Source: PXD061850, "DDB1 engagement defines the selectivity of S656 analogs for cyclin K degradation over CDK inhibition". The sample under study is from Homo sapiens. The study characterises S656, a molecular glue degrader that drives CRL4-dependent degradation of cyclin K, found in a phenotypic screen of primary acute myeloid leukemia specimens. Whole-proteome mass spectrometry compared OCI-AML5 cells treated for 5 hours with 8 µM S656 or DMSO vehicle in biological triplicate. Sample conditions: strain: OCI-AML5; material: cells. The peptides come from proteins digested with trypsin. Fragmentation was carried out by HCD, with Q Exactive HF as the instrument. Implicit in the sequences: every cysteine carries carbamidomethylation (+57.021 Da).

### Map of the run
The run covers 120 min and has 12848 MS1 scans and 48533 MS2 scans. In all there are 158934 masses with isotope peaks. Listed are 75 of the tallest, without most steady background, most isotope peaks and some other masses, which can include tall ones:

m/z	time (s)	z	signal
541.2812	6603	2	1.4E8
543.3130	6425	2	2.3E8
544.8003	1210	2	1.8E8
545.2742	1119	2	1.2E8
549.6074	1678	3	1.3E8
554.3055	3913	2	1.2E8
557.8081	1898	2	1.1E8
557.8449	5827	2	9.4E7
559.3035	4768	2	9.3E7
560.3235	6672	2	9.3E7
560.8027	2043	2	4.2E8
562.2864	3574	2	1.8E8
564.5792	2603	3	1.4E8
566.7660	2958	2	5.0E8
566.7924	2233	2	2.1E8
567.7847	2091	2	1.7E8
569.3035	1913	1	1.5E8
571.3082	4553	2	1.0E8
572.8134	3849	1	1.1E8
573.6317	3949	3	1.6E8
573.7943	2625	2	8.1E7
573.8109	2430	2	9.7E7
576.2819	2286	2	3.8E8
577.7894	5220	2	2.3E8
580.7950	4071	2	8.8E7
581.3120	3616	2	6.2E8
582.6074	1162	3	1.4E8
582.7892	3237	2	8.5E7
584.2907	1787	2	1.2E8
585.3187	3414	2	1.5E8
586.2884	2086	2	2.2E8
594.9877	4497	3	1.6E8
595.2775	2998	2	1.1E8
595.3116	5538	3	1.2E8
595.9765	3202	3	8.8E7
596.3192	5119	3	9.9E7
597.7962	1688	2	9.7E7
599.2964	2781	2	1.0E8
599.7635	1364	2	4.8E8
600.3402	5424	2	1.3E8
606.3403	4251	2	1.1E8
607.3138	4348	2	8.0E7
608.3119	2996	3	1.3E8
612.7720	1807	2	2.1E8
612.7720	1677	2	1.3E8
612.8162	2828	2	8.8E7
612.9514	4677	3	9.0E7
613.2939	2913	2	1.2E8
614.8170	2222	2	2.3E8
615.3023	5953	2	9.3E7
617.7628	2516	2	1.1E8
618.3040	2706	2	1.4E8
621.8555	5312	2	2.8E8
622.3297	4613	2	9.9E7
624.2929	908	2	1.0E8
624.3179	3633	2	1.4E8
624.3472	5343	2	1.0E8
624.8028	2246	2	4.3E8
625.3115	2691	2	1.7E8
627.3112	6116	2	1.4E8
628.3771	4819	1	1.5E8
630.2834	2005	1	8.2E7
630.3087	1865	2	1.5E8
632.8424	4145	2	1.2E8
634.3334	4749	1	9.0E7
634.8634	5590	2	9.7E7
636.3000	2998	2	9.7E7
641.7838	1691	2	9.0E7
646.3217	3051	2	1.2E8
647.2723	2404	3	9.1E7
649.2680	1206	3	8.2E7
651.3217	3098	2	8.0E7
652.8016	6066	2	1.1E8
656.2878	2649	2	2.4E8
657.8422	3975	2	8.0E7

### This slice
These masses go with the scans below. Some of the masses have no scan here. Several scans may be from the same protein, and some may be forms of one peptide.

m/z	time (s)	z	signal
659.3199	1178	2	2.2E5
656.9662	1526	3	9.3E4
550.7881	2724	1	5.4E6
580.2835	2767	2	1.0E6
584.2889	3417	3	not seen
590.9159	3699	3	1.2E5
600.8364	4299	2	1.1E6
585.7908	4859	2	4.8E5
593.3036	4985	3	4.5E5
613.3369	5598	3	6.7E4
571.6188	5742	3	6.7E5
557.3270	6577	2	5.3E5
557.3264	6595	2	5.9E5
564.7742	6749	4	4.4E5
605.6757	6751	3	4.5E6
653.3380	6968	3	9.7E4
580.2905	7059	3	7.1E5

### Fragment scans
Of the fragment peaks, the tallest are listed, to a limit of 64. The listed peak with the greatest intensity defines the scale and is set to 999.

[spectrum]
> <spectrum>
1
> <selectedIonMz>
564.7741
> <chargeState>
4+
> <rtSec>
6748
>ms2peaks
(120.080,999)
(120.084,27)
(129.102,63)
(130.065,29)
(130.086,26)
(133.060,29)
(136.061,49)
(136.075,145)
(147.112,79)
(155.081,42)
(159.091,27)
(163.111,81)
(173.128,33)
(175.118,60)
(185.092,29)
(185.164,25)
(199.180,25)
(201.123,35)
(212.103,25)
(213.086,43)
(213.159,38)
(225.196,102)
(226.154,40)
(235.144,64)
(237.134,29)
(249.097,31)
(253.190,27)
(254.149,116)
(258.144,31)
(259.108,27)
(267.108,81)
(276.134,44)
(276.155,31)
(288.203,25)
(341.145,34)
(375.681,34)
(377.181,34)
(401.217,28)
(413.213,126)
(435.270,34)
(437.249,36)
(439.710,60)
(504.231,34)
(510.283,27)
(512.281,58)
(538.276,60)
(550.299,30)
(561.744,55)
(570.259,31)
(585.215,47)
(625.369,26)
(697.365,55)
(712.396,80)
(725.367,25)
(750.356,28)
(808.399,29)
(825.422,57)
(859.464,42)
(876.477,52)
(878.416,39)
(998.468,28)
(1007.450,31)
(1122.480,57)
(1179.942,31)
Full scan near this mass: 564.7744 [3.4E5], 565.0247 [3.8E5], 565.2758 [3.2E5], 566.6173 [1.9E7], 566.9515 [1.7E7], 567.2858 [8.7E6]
Suggested sequence: (+26.02)-LNFHPDQEDQFFSLVHEK - 80%; none of these - 20%
Source protein: FAST kinase domain-containing protein 4 (TBRG4, Q969Z0), if the peptide is right
Assigned peaks:
| m/z | ion |
|---|---|
| 120.080 | imm(F) |
| 129.102 | y1-H2O |
| 130.086 | y1-NH3 |
| 147.112 | y1 |
| 173.128 | int. SL-CO |
| 185.092 | int. PD-CO |
| 185.164 | int. LV-CO |
| 201.123 | int. SL |
| 213.086 | int. PD |
| 213.159 | int. LV |
| 226.154 | a2 |
| 237.134 | int. VH |
| 249.097 | int. HE-H2O |
| 254.149 | b2 |
| 258.144 | y2-H2O |
| 267.108 | int. HE |
| 276.134 | int. QF |
| 276.155 | y2 |
| 341.145 | int. PDQ |
| 375.681 | b6++ |
| 401.217 | b3 |
| 413.213 | y3 |
| 437.249 | int. SLVH |
| 439.710 | b7++ |
| 504.231 | b8++ |
| 510.283 | a4 |
| 512.281 | y4 |
| 538.276 | b4 |
| 561.744 | b9++ |
| 585.215 | int. PDQED |
| 625.369 | y5 |
| 712.396 | y6 |
| 750.356 | b6 |
| 859.464 | y7 |
| 878.416 | b7 |
| 1007.450 | b8 |
| 1122.480 | b9 |

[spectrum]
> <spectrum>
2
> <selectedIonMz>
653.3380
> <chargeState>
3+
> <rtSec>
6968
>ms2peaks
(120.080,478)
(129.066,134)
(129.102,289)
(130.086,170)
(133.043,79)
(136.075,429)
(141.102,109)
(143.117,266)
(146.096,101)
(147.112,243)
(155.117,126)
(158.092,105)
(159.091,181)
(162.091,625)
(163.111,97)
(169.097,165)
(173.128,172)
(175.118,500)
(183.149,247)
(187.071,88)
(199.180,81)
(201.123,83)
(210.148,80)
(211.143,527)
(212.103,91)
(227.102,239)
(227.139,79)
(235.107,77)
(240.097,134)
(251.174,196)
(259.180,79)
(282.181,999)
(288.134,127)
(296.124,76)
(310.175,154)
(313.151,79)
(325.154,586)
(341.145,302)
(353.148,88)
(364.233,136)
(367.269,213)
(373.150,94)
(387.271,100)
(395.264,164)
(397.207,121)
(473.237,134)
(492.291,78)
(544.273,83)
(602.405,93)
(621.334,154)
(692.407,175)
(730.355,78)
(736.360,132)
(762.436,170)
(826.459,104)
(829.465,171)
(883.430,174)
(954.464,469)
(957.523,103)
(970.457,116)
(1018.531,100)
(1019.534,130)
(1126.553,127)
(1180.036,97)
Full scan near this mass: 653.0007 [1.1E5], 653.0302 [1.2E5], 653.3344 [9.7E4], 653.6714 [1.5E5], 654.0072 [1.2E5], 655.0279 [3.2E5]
Suggested sequence: (+26.02)-LAALPENPPAIDWAYYK - 90%
Source protein: ATP synthase peripheral stalk subunit d, mitochondrial (ATP5PD, O75947)
Assigned peaks:
| m/z | ion |
|---|---|
| 129.102 | y1-H2O |
| 130.086 | y1-NH3 |
| 136.075 | imm(Y) |
| 147.112 | y1 |
| 159.091 | imm(W) |
| 183.149 | a2 |
| 211.143 | b2 |
| 282.181 | b3 |
| 310.175 | y2 |
| 341.145 | int. PEN |
| 367.269 | a4 |
| 373.150 | int. DWA |
| 395.264 | b4 |
| 397.207 | int. PAID |
| 473.237 | y3 |
| 544.273 | y4 |
| 730.355 | y5 |
| 1126.553 | y9 |

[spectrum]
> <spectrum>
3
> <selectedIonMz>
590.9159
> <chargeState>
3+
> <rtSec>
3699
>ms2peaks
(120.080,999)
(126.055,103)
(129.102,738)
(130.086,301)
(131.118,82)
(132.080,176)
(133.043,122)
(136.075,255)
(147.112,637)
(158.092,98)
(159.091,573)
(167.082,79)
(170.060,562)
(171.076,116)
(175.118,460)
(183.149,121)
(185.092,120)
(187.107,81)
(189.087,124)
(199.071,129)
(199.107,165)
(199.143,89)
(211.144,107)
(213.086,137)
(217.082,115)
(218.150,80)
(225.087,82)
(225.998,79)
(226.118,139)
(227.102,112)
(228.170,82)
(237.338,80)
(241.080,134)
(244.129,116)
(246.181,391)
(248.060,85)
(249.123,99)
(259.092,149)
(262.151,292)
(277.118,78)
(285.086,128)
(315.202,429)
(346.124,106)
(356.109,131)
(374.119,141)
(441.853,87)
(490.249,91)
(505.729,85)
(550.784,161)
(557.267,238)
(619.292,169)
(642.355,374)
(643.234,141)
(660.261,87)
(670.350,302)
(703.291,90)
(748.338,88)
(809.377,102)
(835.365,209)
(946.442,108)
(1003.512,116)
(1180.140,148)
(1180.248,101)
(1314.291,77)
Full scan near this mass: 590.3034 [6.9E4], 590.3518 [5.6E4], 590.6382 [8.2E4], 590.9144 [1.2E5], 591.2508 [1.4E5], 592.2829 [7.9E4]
Suggested sequence: WDKDDFESEEEDVK - 99%
Source protein: E3 ubiquitin-protein ligase RBBP6 (RBBP6, Q7Z6E9)
Assigned peaks:
| m/z | ion |
|---|---|
| 120.080 | imm(F) |
| 129.102 | y1-H2O |
| 130.086 | y1-NH3 |
| 147.112 | y1 |
| 159.091 | imm(W) |
| 228.170 | y2-H2O |
| 246.181 | y2 |
| 346.124 | int. ESE |
| 356.109 | int. EED-H2O |
| 374.119 | int. EED |
| 490.249 | y4 |
| 619.292 | y5 |
| 643.234 | b5-NH3 |
| 660.261 | b5 |
| 748.338 | y6 |
| 835.365 | y7 |

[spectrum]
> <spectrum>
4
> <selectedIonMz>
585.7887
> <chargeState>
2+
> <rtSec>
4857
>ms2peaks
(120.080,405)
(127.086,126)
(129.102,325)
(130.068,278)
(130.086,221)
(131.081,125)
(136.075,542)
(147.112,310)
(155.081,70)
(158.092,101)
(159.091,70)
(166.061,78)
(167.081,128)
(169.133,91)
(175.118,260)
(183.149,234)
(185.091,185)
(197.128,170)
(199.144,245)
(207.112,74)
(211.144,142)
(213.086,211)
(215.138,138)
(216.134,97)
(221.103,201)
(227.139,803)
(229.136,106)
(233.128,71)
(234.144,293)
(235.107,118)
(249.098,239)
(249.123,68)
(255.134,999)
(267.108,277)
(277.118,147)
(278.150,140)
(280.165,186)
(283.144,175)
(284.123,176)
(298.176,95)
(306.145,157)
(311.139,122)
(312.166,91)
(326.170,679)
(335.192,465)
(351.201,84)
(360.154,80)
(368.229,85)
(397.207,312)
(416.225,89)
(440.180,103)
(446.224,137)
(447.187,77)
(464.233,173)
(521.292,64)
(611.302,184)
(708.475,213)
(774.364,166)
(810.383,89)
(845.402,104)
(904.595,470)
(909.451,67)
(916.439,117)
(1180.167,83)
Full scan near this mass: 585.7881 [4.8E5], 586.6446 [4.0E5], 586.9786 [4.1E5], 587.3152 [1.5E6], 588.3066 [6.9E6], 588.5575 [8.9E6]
Suggested sequence: (+26.02)-IDAAYFETSK - 90%
Source protein: Gamma-tubulin complex component 3 (TUBGCP3, Q96CW5)
Assigned peaks:
| m/z | ion |
|---|---|
| 120.080 | imm(F) |
| 129.102 | y1-H2O |
| 130.086 | y1-NH3 |
| 136.075 | imm(Y) |
| 147.112 | y1 |
| 207.112 | int. AY-CO |
| 216.134 | y2-H2O |
| 227.139 | a2 |
| 234.144 | y2 |
| 235.107 | int. AY |
| 249.123 | int. FE-CO |
| 255.134 | b2 |
| 277.118 | int. FE |
| 283.144 | int. YF-CO |
| 298.176 | a3 |
| 306.145 | int. AAY |
| 311.139 | int. YF |
| 326.170 | b3 |
| 335.192 | y3 |
| 397.207 | b4 |
| 440.180 | int. YFE |
| 446.224 | y4-H2O |
| 464.233 | y4 |
| 611.302 | y5 |
| 774.364 | y6 |
| 845.402 | y7 |
| 916.439 | y8 |

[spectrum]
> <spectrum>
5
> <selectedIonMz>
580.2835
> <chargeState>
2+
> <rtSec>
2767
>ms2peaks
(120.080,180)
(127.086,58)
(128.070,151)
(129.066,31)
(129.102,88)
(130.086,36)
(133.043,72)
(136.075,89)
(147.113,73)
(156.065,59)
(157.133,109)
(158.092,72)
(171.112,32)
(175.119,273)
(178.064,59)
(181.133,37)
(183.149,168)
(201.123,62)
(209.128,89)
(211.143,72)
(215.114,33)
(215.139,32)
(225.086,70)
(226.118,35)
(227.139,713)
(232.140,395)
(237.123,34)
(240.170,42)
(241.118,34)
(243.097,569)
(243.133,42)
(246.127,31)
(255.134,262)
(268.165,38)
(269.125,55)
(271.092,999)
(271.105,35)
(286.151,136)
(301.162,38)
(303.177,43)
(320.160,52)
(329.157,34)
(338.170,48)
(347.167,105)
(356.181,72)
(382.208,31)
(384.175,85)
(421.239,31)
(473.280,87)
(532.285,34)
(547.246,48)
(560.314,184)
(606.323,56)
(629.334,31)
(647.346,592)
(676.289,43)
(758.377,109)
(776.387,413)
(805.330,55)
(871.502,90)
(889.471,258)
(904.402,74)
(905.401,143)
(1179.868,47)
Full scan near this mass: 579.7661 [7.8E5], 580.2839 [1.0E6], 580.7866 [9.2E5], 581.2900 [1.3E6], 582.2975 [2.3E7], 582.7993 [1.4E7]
Suggested sequence: (+26.02)-EDLESSGLQR - 90%
Source protein: Jupiter microtubule associated homolog 1 (JPT1, Q9UK76)
Assigned peaks:
| m/z | ion |
|---|---|
| 128.070 | a1 |
| 156.065 | b1 |
| 158.092 | y1-NH3 |
| 171.112 | int. GL |
| 175.119 | y1 |
| 215.139 | int. LE-CO |
| 243.097 | a2 |
| 243.133 | int. LE |
| 271.092 | b2 |
| 286.151 | y2-NH3 |
| 303.177 | y2 |
| 356.181 | a3 |
| 384.175 | b3 |
| 473.280 | y4 |
| 560.314 | y5 |
| 629.334 | y6-H2O |
| 647.346 | y6 |
| 758.377 | y7-H2O |
| 776.387 | y7 |
| 889.471 | y8 |

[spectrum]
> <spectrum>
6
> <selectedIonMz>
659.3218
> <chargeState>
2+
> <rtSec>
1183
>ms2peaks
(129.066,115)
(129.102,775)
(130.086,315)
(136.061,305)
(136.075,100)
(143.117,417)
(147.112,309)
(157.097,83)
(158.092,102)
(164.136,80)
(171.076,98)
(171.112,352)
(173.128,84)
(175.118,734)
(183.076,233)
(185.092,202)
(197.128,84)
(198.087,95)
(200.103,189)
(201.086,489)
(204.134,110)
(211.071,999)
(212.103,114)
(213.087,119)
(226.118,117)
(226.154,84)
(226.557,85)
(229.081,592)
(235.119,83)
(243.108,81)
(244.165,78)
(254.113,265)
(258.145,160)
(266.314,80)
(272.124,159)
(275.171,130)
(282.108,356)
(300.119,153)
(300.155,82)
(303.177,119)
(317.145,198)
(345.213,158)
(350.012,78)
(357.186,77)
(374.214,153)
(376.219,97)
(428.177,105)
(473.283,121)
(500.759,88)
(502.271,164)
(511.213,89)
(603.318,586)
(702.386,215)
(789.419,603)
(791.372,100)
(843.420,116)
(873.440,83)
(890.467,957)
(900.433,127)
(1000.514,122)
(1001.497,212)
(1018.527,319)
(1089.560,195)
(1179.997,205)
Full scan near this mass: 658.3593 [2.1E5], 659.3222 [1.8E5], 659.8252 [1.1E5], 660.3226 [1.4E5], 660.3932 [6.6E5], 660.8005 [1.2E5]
Suggested sequence: (+26.02)-DSAQTSVTQAQR - 85%; none of these - 15%
Source protein: Nuclear mitotic apparatus protein 1 (NUMA1, Q14980)
Assigned peaks:
| m/z | ion |
|---|---|
| 158.092 | y1-NH3 |
| 175.118 | y1 |
| 200.103 | int. AQ |
| 201.086 | a2 |
| 211.071 | b2-H2O |
| 229.081 | b2 |
| 272.124 | a3 |
| 282.108 | b3-H2O |
| 300.119 | b3 |
| 303.177 | y2 |
| 317.145 | int. QTS |
| 357.186 | y3-NH3 |
| 374.214 | y3 |
| 428.177 | b4 |
| 500.759 | y9-H2O++ |
| 502.271 | y4 |
| 511.213 | b5-H2O |
| 603.318 | y5 |
| 702.386 | y6 |
| 789.419 | y7 |
| 873.440 | y8-NH3 |
| 890.467 | y8 |
| 1000.514 | y9-H2O |
| 1001.497 | y9-NH3 |
| 1018.527 | y9 |
| 1089.560 | y10 |

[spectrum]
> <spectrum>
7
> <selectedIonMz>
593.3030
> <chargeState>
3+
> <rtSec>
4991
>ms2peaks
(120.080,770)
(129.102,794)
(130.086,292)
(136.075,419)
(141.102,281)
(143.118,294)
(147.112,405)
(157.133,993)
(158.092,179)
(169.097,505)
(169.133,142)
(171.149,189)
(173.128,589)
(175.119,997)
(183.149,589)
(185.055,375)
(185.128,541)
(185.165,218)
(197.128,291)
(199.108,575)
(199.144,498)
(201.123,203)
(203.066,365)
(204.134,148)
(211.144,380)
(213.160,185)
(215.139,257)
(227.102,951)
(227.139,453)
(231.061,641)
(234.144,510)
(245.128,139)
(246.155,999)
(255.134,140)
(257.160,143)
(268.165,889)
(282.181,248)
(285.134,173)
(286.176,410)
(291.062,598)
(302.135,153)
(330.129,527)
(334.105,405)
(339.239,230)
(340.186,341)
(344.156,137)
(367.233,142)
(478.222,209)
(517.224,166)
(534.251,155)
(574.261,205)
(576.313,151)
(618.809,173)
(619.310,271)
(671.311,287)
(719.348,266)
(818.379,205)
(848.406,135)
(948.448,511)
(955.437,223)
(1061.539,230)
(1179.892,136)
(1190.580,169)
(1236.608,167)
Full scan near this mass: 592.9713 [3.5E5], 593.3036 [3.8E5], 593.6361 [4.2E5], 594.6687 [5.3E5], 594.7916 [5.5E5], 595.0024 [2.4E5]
Suggested sequence: DDVVLPALHFHQGDSK - 99%
Source protein: TBC1 domain family member 15 (TBC1D15, Q8TC07)
Assigned peaks:
| m/z | ion |
|---|---|
| 120.080 | imm(F) |
| 129.102 | y1-H2O |
| 130.086 | y1-NH3 |
| 147.112 | y1 |
| 203.066 | a2 |
| 231.061 | b2 |
| 234.144 | y2 |
| 282.181 | int. LPA |
| 302.135 | a3 |
| 330.129 | b3 |
| 478.222 | y8++ |
| 517.224 | y5-NH3 |
| 534.251 | y5 |
| 618.809 | y11++ |
| 671.311 | y6 |
| 818.379 | y7 |
| 955.437 | y8 |
| 1236.608 | y11 |

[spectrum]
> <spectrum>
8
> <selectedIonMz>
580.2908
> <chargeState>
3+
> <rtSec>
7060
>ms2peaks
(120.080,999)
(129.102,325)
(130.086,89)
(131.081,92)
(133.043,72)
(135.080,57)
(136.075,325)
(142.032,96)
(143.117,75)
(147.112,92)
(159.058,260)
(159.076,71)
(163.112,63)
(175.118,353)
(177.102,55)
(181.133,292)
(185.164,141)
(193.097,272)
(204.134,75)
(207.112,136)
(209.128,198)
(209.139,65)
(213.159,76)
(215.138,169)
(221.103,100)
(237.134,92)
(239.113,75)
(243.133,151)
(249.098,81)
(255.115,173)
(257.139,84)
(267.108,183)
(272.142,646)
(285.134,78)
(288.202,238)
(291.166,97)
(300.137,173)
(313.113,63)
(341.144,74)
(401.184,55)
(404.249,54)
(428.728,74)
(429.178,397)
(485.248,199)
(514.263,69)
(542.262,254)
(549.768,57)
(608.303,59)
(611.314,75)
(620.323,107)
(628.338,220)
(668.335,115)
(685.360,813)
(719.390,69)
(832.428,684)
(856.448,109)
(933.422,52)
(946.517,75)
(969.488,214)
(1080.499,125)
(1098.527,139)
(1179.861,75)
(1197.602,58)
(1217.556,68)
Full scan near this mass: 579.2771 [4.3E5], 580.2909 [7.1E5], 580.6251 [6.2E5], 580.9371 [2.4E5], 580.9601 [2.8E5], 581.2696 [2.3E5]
Suggested sequence: (+26.02)-CLELVEHFGPNELR - 90%
Source protein: FAST kinase domain-containing protein 4 (TBRG4, Q969Z0)
Assigned peaks:
| m/z | ion |
|---|---|
| 120.080 | imm(F) |
| 133.043 | imm(C(cam)) |
| 159.058 | a1 |
| 175.118 | y1 |
| 185.164 | int. LV-CO |
| 209.128 | y3++ |
| 213.159 | int. LV |
| 215.138 | int. LE-CO |
| 239.113 | int. EH-CO |
| 243.133 | int. LE |
| 249.098 | int. EH-H2O |
| 257.139 | y4-H2O++ |
| 267.108 | int. EH |
| 272.142 | a2 |
| 285.134 | int. HF |
| 288.202 | y2 |
| 300.137 | b2 |
| 341.144 | int. PNE |
| 401.184 | a3 |
| 429.178 | b3 |
| 485.248 | y8++ |
| 514.263 | y4-NH3 |
| 542.262 | b4 |
| 549.768 | y9++ |
| 611.314 | y5-NH3 |
| 628.338 | y5 |
| 668.335 | y6-NH3 |
| 685.360 | y6 |
| 832.428 | y7 |
| 969.488 | y8 |
| 1098.527 | y9 |
| 1197.602 | y10 |

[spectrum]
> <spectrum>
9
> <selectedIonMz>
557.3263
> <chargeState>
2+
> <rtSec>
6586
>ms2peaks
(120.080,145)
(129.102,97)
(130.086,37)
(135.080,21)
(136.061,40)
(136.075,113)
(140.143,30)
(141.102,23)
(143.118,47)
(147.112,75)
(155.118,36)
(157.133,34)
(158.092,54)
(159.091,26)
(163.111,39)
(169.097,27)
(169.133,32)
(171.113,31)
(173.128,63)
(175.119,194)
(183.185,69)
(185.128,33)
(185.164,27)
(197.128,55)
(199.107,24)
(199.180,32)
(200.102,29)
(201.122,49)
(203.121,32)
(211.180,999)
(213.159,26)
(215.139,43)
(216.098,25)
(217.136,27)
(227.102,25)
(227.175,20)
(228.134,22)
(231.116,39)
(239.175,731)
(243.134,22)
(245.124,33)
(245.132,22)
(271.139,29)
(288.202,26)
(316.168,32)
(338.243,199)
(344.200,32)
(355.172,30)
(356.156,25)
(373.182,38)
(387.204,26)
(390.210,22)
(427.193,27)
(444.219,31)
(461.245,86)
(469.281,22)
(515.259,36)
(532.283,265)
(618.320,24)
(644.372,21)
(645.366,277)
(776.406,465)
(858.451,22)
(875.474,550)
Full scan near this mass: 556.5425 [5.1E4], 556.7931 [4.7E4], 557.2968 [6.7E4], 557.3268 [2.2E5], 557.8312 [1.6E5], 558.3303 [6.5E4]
Suggested sequence: (+26.02)-VLVMLAAQSR - 85%; none of these - 15%
Source protein: FAST kinase domain-containing protein 4 (TBRG4, Q969Z0)
Assigned peaks:
| m/z | ion |
|---|---|
| 157.133 | int. LA-CO |
| 158.092 | y1-NH3 |
| 175.119 | y1 |
| 185.128 | int. LA |
| 185.164 | int. LV-CO |
| 200.102 | int. AQ |
| 203.121 | int. VM-CO |
| 211.180 | a2 |
| 213.159 | int. LV |
| 216.098 | int. QS |
| 217.136 | int. ML-CO |
| 231.116 | int. VM |
| 239.175 | b2 |
| 245.124 | y2-NH3 |
| 245.132 | int. ML |
| 271.139 | int. AAQ |
| 316.168 | int. MLA |
| 338.243 | b3 |
| 344.200 | int. LVM |
| 373.182 | y3-NH3 |
| 387.204 | int. MLAA |
| 390.210 | y3 |
| 444.219 | y4-NH3 |
| 461.245 | y4 |
| 469.281 | b4 |
| 515.259 | y5-NH3 |
| 532.283 | y5 |
| 645.366 | y6 |
| 776.406 | y7 |
| 858.451 | y8-NH3 |
| 875.474 | y8 |

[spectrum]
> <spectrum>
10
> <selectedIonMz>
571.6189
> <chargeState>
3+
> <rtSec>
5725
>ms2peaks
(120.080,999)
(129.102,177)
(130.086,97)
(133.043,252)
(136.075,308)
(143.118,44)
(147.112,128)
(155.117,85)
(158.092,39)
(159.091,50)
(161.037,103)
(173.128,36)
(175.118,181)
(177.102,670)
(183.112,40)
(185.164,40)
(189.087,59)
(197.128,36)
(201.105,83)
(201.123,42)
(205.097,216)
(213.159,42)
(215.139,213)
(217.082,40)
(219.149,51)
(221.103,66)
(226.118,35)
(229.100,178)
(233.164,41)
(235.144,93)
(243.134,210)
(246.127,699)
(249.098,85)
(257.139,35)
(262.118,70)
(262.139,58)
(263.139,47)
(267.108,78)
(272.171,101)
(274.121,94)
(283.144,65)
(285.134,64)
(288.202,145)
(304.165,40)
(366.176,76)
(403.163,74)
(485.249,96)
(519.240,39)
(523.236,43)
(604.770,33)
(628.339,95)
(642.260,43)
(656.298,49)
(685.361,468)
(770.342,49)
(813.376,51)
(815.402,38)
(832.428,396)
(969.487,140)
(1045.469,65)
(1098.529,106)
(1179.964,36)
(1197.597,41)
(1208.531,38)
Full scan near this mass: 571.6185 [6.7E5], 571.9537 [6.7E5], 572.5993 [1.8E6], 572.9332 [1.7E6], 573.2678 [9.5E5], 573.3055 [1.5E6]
Compared with scan 8, the neutral mass is about 26.02 Da lighter. Shared peaks include scan 8's y2, y5, y6, y7, y8, y8++, y9 and y10. Moved by the same mass: that scan's b2 to 274.121, b3 to 403.163.
Suggested sequence: CLELVEHFGPNELR - 99%
Source protein: FAST kinase domain-containing protein 4 (TBRG4, Q969Z0)
Assigned peaks:
| m/z | ion |
|---|---|
| 120.080 | imm(F) |
| 133.043 | a1 |
| 158.092 | y1-NH3 |
| 175.118 | y1 |
| 185.164 | int. LV-CO |
| 213.159 | int. LV |
| 215.139 | int. LE-CO |
| 243.134 | int. LE |
| 246.127 | a2 |
| 249.098 | int. EH-H2O |
| 257.139 | y4-H2O++ |
| 267.108 | int. EH |
| 274.121 | b2 |
| 285.134 | int. HF |
| 288.202 | y2 |
| 366.176 | int. VEH |
| 403.163 | b3 |
| 485.249 | y8++ |
| 628.339 | y5 |
| 685.361 | y6 |
| 815.402 | y7-NH3 |
| 832.428 | y7 |
| 969.487 | y8 |
| 1098.529 | y9 |
| 1197.597 | y10 |
Probably mixed in: GFGFVYFQNHDAADK (3+, m/z 572.60): y1 147.112, b2 205.097, b3 262.118, y2 262.139, y5 519.240, y6 656.298, y7 770.342, y9 1045.469, y10 1208.531

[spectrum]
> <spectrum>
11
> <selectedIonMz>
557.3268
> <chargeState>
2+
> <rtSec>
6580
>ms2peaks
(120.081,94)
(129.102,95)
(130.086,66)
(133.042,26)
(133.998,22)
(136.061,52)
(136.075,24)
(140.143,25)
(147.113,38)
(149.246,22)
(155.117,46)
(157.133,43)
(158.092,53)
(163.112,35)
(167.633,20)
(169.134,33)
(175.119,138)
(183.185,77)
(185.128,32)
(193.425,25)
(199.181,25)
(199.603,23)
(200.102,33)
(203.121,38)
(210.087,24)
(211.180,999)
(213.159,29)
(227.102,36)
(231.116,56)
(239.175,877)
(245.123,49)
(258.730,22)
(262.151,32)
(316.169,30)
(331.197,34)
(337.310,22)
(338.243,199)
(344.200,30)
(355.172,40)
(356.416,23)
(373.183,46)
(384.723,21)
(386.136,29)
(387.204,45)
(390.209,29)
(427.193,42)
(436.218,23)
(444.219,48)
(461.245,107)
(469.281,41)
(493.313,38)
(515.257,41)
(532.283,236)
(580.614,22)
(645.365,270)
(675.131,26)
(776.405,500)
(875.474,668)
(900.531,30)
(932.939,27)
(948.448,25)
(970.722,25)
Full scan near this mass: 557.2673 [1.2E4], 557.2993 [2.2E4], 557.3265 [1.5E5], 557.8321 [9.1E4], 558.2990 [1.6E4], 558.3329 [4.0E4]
Same precursor as scan 9 and at about the same time. The peaks in common include that scan's b4, y1, y3, y4, y5, y6, y7 and y8.
Suggested sequence: (+26.02)-VLVMLAAQSR - 85%; none of these - 15%
Source protein: FAST kinase domain-containing protein 4 (TBRG4, Q969Z0)
Assigned peaks:
| m/z | ion |
|---|---|
| 157.133 | int. LA-CO |
| 158.092 | y1-NH3 |
| 175.119 | y1 |
| 185.128 | int. LA |
| 200.102 | int. AQ |
| 203.121 | int. VM-CO |
| 211.180 | a2 |
| 213.159 | int. LV |
| 231.116 | int. VM |
| 239.175 | b2 |
| 245.123 | y2-NH3 |
| 262.151 | y2 |
| 316.169 | int. MLA |
| 338.243 | b3 |
| 344.200 | int. LVM |
| 373.183 | y3-NH3 |
| 387.204 | int. MLAA |
| 390.209 | y3 |
| 444.219 | y4-NH3 |
| 461.245 | y4 |
| 469.281 | b4 |
| 515.257 | y5-NH3 |
| 532.283 | y5 |
| 645.365 | y6 |
| 776.405 | y7 |
| 875.474 | y8 |

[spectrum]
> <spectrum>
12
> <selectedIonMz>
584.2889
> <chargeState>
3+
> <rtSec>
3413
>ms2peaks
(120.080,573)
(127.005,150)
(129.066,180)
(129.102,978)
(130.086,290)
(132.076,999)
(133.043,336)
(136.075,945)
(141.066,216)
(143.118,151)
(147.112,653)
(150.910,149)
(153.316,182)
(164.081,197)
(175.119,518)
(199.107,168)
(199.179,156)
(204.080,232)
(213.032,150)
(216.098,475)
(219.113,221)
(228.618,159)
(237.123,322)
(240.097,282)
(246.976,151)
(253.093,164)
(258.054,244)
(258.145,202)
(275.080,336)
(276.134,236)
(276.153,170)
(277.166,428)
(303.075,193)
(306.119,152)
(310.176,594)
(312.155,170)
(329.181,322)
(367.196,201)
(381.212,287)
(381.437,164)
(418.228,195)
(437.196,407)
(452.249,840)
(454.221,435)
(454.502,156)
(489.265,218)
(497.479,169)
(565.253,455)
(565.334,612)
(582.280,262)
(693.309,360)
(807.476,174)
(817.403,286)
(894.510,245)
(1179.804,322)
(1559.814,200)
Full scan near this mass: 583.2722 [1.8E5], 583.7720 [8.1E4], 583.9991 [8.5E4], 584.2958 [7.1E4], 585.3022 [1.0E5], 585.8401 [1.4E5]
Suggested sequence: (+26.02)-HLCQQLQAEQAAAEK - 90%
Source protein: Nuclear mitotic apparatus protein 1 (NUMA1, Q14980)
Assigned peaks:
| m/z | ion |
|---|---|
| 129.102 | y1-H2O |
| 130.086 | y1-NH3 |
| 133.043 | imm(C(cam)) |
| 147.112 | y1 |
| 164.081 | b1 |
| 258.145 | y2-H2O |
| 276.153 | y2 |
| 277.166 | b2 |
| 329.181 | y3-H2O |
| 418.228 | y4 |
| 437.196 | b3 |
| 489.265 | y5 |
| 565.253 | b4 |
| 693.309 | b5 |
| 817.403 | y8 |

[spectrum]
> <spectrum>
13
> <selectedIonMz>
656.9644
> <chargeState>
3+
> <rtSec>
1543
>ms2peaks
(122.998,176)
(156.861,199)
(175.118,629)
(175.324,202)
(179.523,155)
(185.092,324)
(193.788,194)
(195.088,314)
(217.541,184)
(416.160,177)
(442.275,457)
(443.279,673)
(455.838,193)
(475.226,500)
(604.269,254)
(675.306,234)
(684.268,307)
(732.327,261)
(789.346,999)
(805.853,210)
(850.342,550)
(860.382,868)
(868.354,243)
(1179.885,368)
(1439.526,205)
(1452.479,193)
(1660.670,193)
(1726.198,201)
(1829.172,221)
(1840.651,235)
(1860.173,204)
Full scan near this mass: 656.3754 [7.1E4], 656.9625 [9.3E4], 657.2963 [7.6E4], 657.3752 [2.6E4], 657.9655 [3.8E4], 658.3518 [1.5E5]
Suggested sequence: GHNSSNSPSLQAGGAEGAGDR - 99%
Source protein: Isoform 6 of Ankyrin repeat and KH domain-containing protein 1 (ANKHD1, Q8IWZ3-6)
Assigned peaks:
| m/z | ion |
|---|---|
| 175.118 | y1 |
| 185.092 | int. SP |
| 195.088 | b2 |
| 475.226 | y5 |
| 604.269 | y6 |
| 675.306 | y7 |
| 684.268 | b7 |
| 732.327 | y8 |
| 789.346 | y9 |
| 850.342 | b9-H2O |
| 860.382 | y10 |
| 868.354 | b9 |

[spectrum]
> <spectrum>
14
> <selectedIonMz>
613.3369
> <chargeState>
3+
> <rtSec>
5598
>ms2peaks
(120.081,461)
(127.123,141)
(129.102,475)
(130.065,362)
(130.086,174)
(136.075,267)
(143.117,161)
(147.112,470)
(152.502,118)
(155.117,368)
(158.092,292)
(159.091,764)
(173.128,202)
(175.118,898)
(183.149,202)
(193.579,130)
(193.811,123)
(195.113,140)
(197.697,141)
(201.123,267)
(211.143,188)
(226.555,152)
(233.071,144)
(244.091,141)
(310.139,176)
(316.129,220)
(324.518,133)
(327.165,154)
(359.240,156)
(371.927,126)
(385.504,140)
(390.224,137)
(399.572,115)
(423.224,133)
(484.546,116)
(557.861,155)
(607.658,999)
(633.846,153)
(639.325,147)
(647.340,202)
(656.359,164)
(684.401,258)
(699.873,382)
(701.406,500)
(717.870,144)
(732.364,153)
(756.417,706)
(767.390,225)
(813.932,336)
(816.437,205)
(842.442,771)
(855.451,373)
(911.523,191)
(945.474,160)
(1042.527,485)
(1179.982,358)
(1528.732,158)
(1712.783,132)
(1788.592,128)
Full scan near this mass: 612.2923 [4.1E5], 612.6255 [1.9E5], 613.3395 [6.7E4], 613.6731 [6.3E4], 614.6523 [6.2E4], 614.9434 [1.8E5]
Suggested sequence: (+26.02)-KGDLSLRPEDGVWALR - 85%; none of these - 15%
Source protein: Tripartite motif-containing protein 26 (TRIM26, Q12899)
Assigned peaks:
| m/z | ion |
|---|---|
| 127.123 | a1 |
| 155.117 | b1 |
| 158.092 | y1-NH3 |
| 159.091 | imm(W) |
| 173.128 | int. LS-CO |
| 175.118 | y1 |
| 195.113 | b2-NH3 |
| 201.123 | int. LS |
| 310.139 | b3-NH3 |
| 327.165 | b3 |
| 359.240 | y3 |
| 390.224 | b7-NH3++ |
| 423.224 | b4-NH3 |
| 607.658 | precursor-NH3+++ |
| 647.340 | b12++ |
| 656.359 | y11++ |
| 699.873 | y12++ |
| 701.406 | y6 |
| 756.417 | y13++ |
| 767.390 | b14-NH3++ |
| 813.932 | y14++ |
| 816.437 | y7 |
| 842.442 | y15++ |
| 945.474 | y8 |
| 1042.527 | y9 |

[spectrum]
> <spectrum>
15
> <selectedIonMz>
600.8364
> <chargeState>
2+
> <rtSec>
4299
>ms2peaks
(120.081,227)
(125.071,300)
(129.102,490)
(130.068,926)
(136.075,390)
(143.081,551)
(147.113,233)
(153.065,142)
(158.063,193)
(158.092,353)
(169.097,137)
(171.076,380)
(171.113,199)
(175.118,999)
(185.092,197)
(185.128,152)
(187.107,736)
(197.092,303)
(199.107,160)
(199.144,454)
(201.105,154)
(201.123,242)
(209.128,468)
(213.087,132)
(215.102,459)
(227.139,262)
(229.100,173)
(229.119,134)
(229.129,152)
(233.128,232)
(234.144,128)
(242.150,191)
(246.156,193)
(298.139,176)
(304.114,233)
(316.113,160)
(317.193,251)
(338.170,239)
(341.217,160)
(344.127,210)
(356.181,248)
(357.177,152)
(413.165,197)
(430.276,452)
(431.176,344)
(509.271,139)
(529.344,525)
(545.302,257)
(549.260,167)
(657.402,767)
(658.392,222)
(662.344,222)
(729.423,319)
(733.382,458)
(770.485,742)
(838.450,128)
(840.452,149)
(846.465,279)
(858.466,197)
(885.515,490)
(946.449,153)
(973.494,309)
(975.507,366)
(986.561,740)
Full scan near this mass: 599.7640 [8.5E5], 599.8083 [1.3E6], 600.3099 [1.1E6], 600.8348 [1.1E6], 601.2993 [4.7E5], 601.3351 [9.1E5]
Suggested sequence: (+26.02)-TSTDLQVLAAR - 85%; none of these - 15%
Source protein: 5'-3' exonuclease PLD4 (PLD4, Q96BZ4)
Assigned peaks:
| m/z | ion |
|---|---|
| 158.092 | y1-NH3 |
| 175.118 | y1 |
| 187.107 | a2 |
| 197.092 | b2-H2O |
| 215.102 | b2 |
| 229.129 | y2-NH3 |
| 246.156 | y2 |
| 298.139 | b3-H2O |
| 304.114 | int. STD |
| 317.193 | y3 |
| 341.217 | int. LQV |
| 357.177 | int. DLQ |
| 413.165 | b4-H2O |
| 430.276 | y4 |
| 431.176 | b4 |
| 529.344 | y5 |
| 657.402 | y6 |
| 770.485 | y7 |
| 885.515 | y8 |
| 986.561 | y9 |

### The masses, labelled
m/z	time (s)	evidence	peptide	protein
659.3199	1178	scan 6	(+26.02)-DSAQTSVTQAQR	NUMA1
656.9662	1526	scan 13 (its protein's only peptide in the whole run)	GHNSSNSPSLQAGGAEGAGDR	ANKHD1 (rests on one peptide)
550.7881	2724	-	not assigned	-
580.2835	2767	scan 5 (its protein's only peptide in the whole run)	(+26.02)-EDLESSGLQR	JPT1 (rests on one peptide)
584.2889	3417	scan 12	(+26.02)-HLCQQLQAEQAAAEK	NUMA1
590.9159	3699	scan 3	WDKDDFESEEEDVK	RBBP6
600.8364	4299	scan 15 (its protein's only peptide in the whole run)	(+26.02)-TSTDLQVLAAR	PLD4 (rests on one peptide)
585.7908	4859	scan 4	(+26.02)-IDAAYFETSK	TUBGCP3
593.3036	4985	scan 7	DDVVLPALHFHQGDSK	TBC1D15
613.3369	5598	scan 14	(+26.02)-KGDLSLRPEDGVWALR	TRIM26
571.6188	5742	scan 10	CLELVEHFGPNELR	TBRG4
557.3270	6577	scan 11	(+26.02)-VLVMLAAQSR	TBRG4
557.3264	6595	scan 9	(+26.02)-VLVMLAAQSR	TBRG4
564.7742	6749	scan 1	(+26.02)-LNFHPDQEDQFFSLVHEK (uncertain)	TBRG4, if the peptide is right
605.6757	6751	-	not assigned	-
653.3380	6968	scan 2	(+26.02)-LAALPENPPAIDWAYYK	ATP5PD
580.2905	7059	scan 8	(+26.02)-CLELVEHFGPNELR	TBRG4

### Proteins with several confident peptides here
- Scans 6 and 12: 2 peptides of Nuclear mitotic apparatus protein 1 (NUMA1, Q14980). These scans cover residues 632-643 and 1365-1379 of its 2115 residues.
- Scans 8, 9, 10 and 11: 2 peptides of FAST kinase domain-containing protein 4 (TBRG4, Q969Z0). These scans cover residues 246-259 and 261-270 of its 631 residues. Scan 1 may belong here too.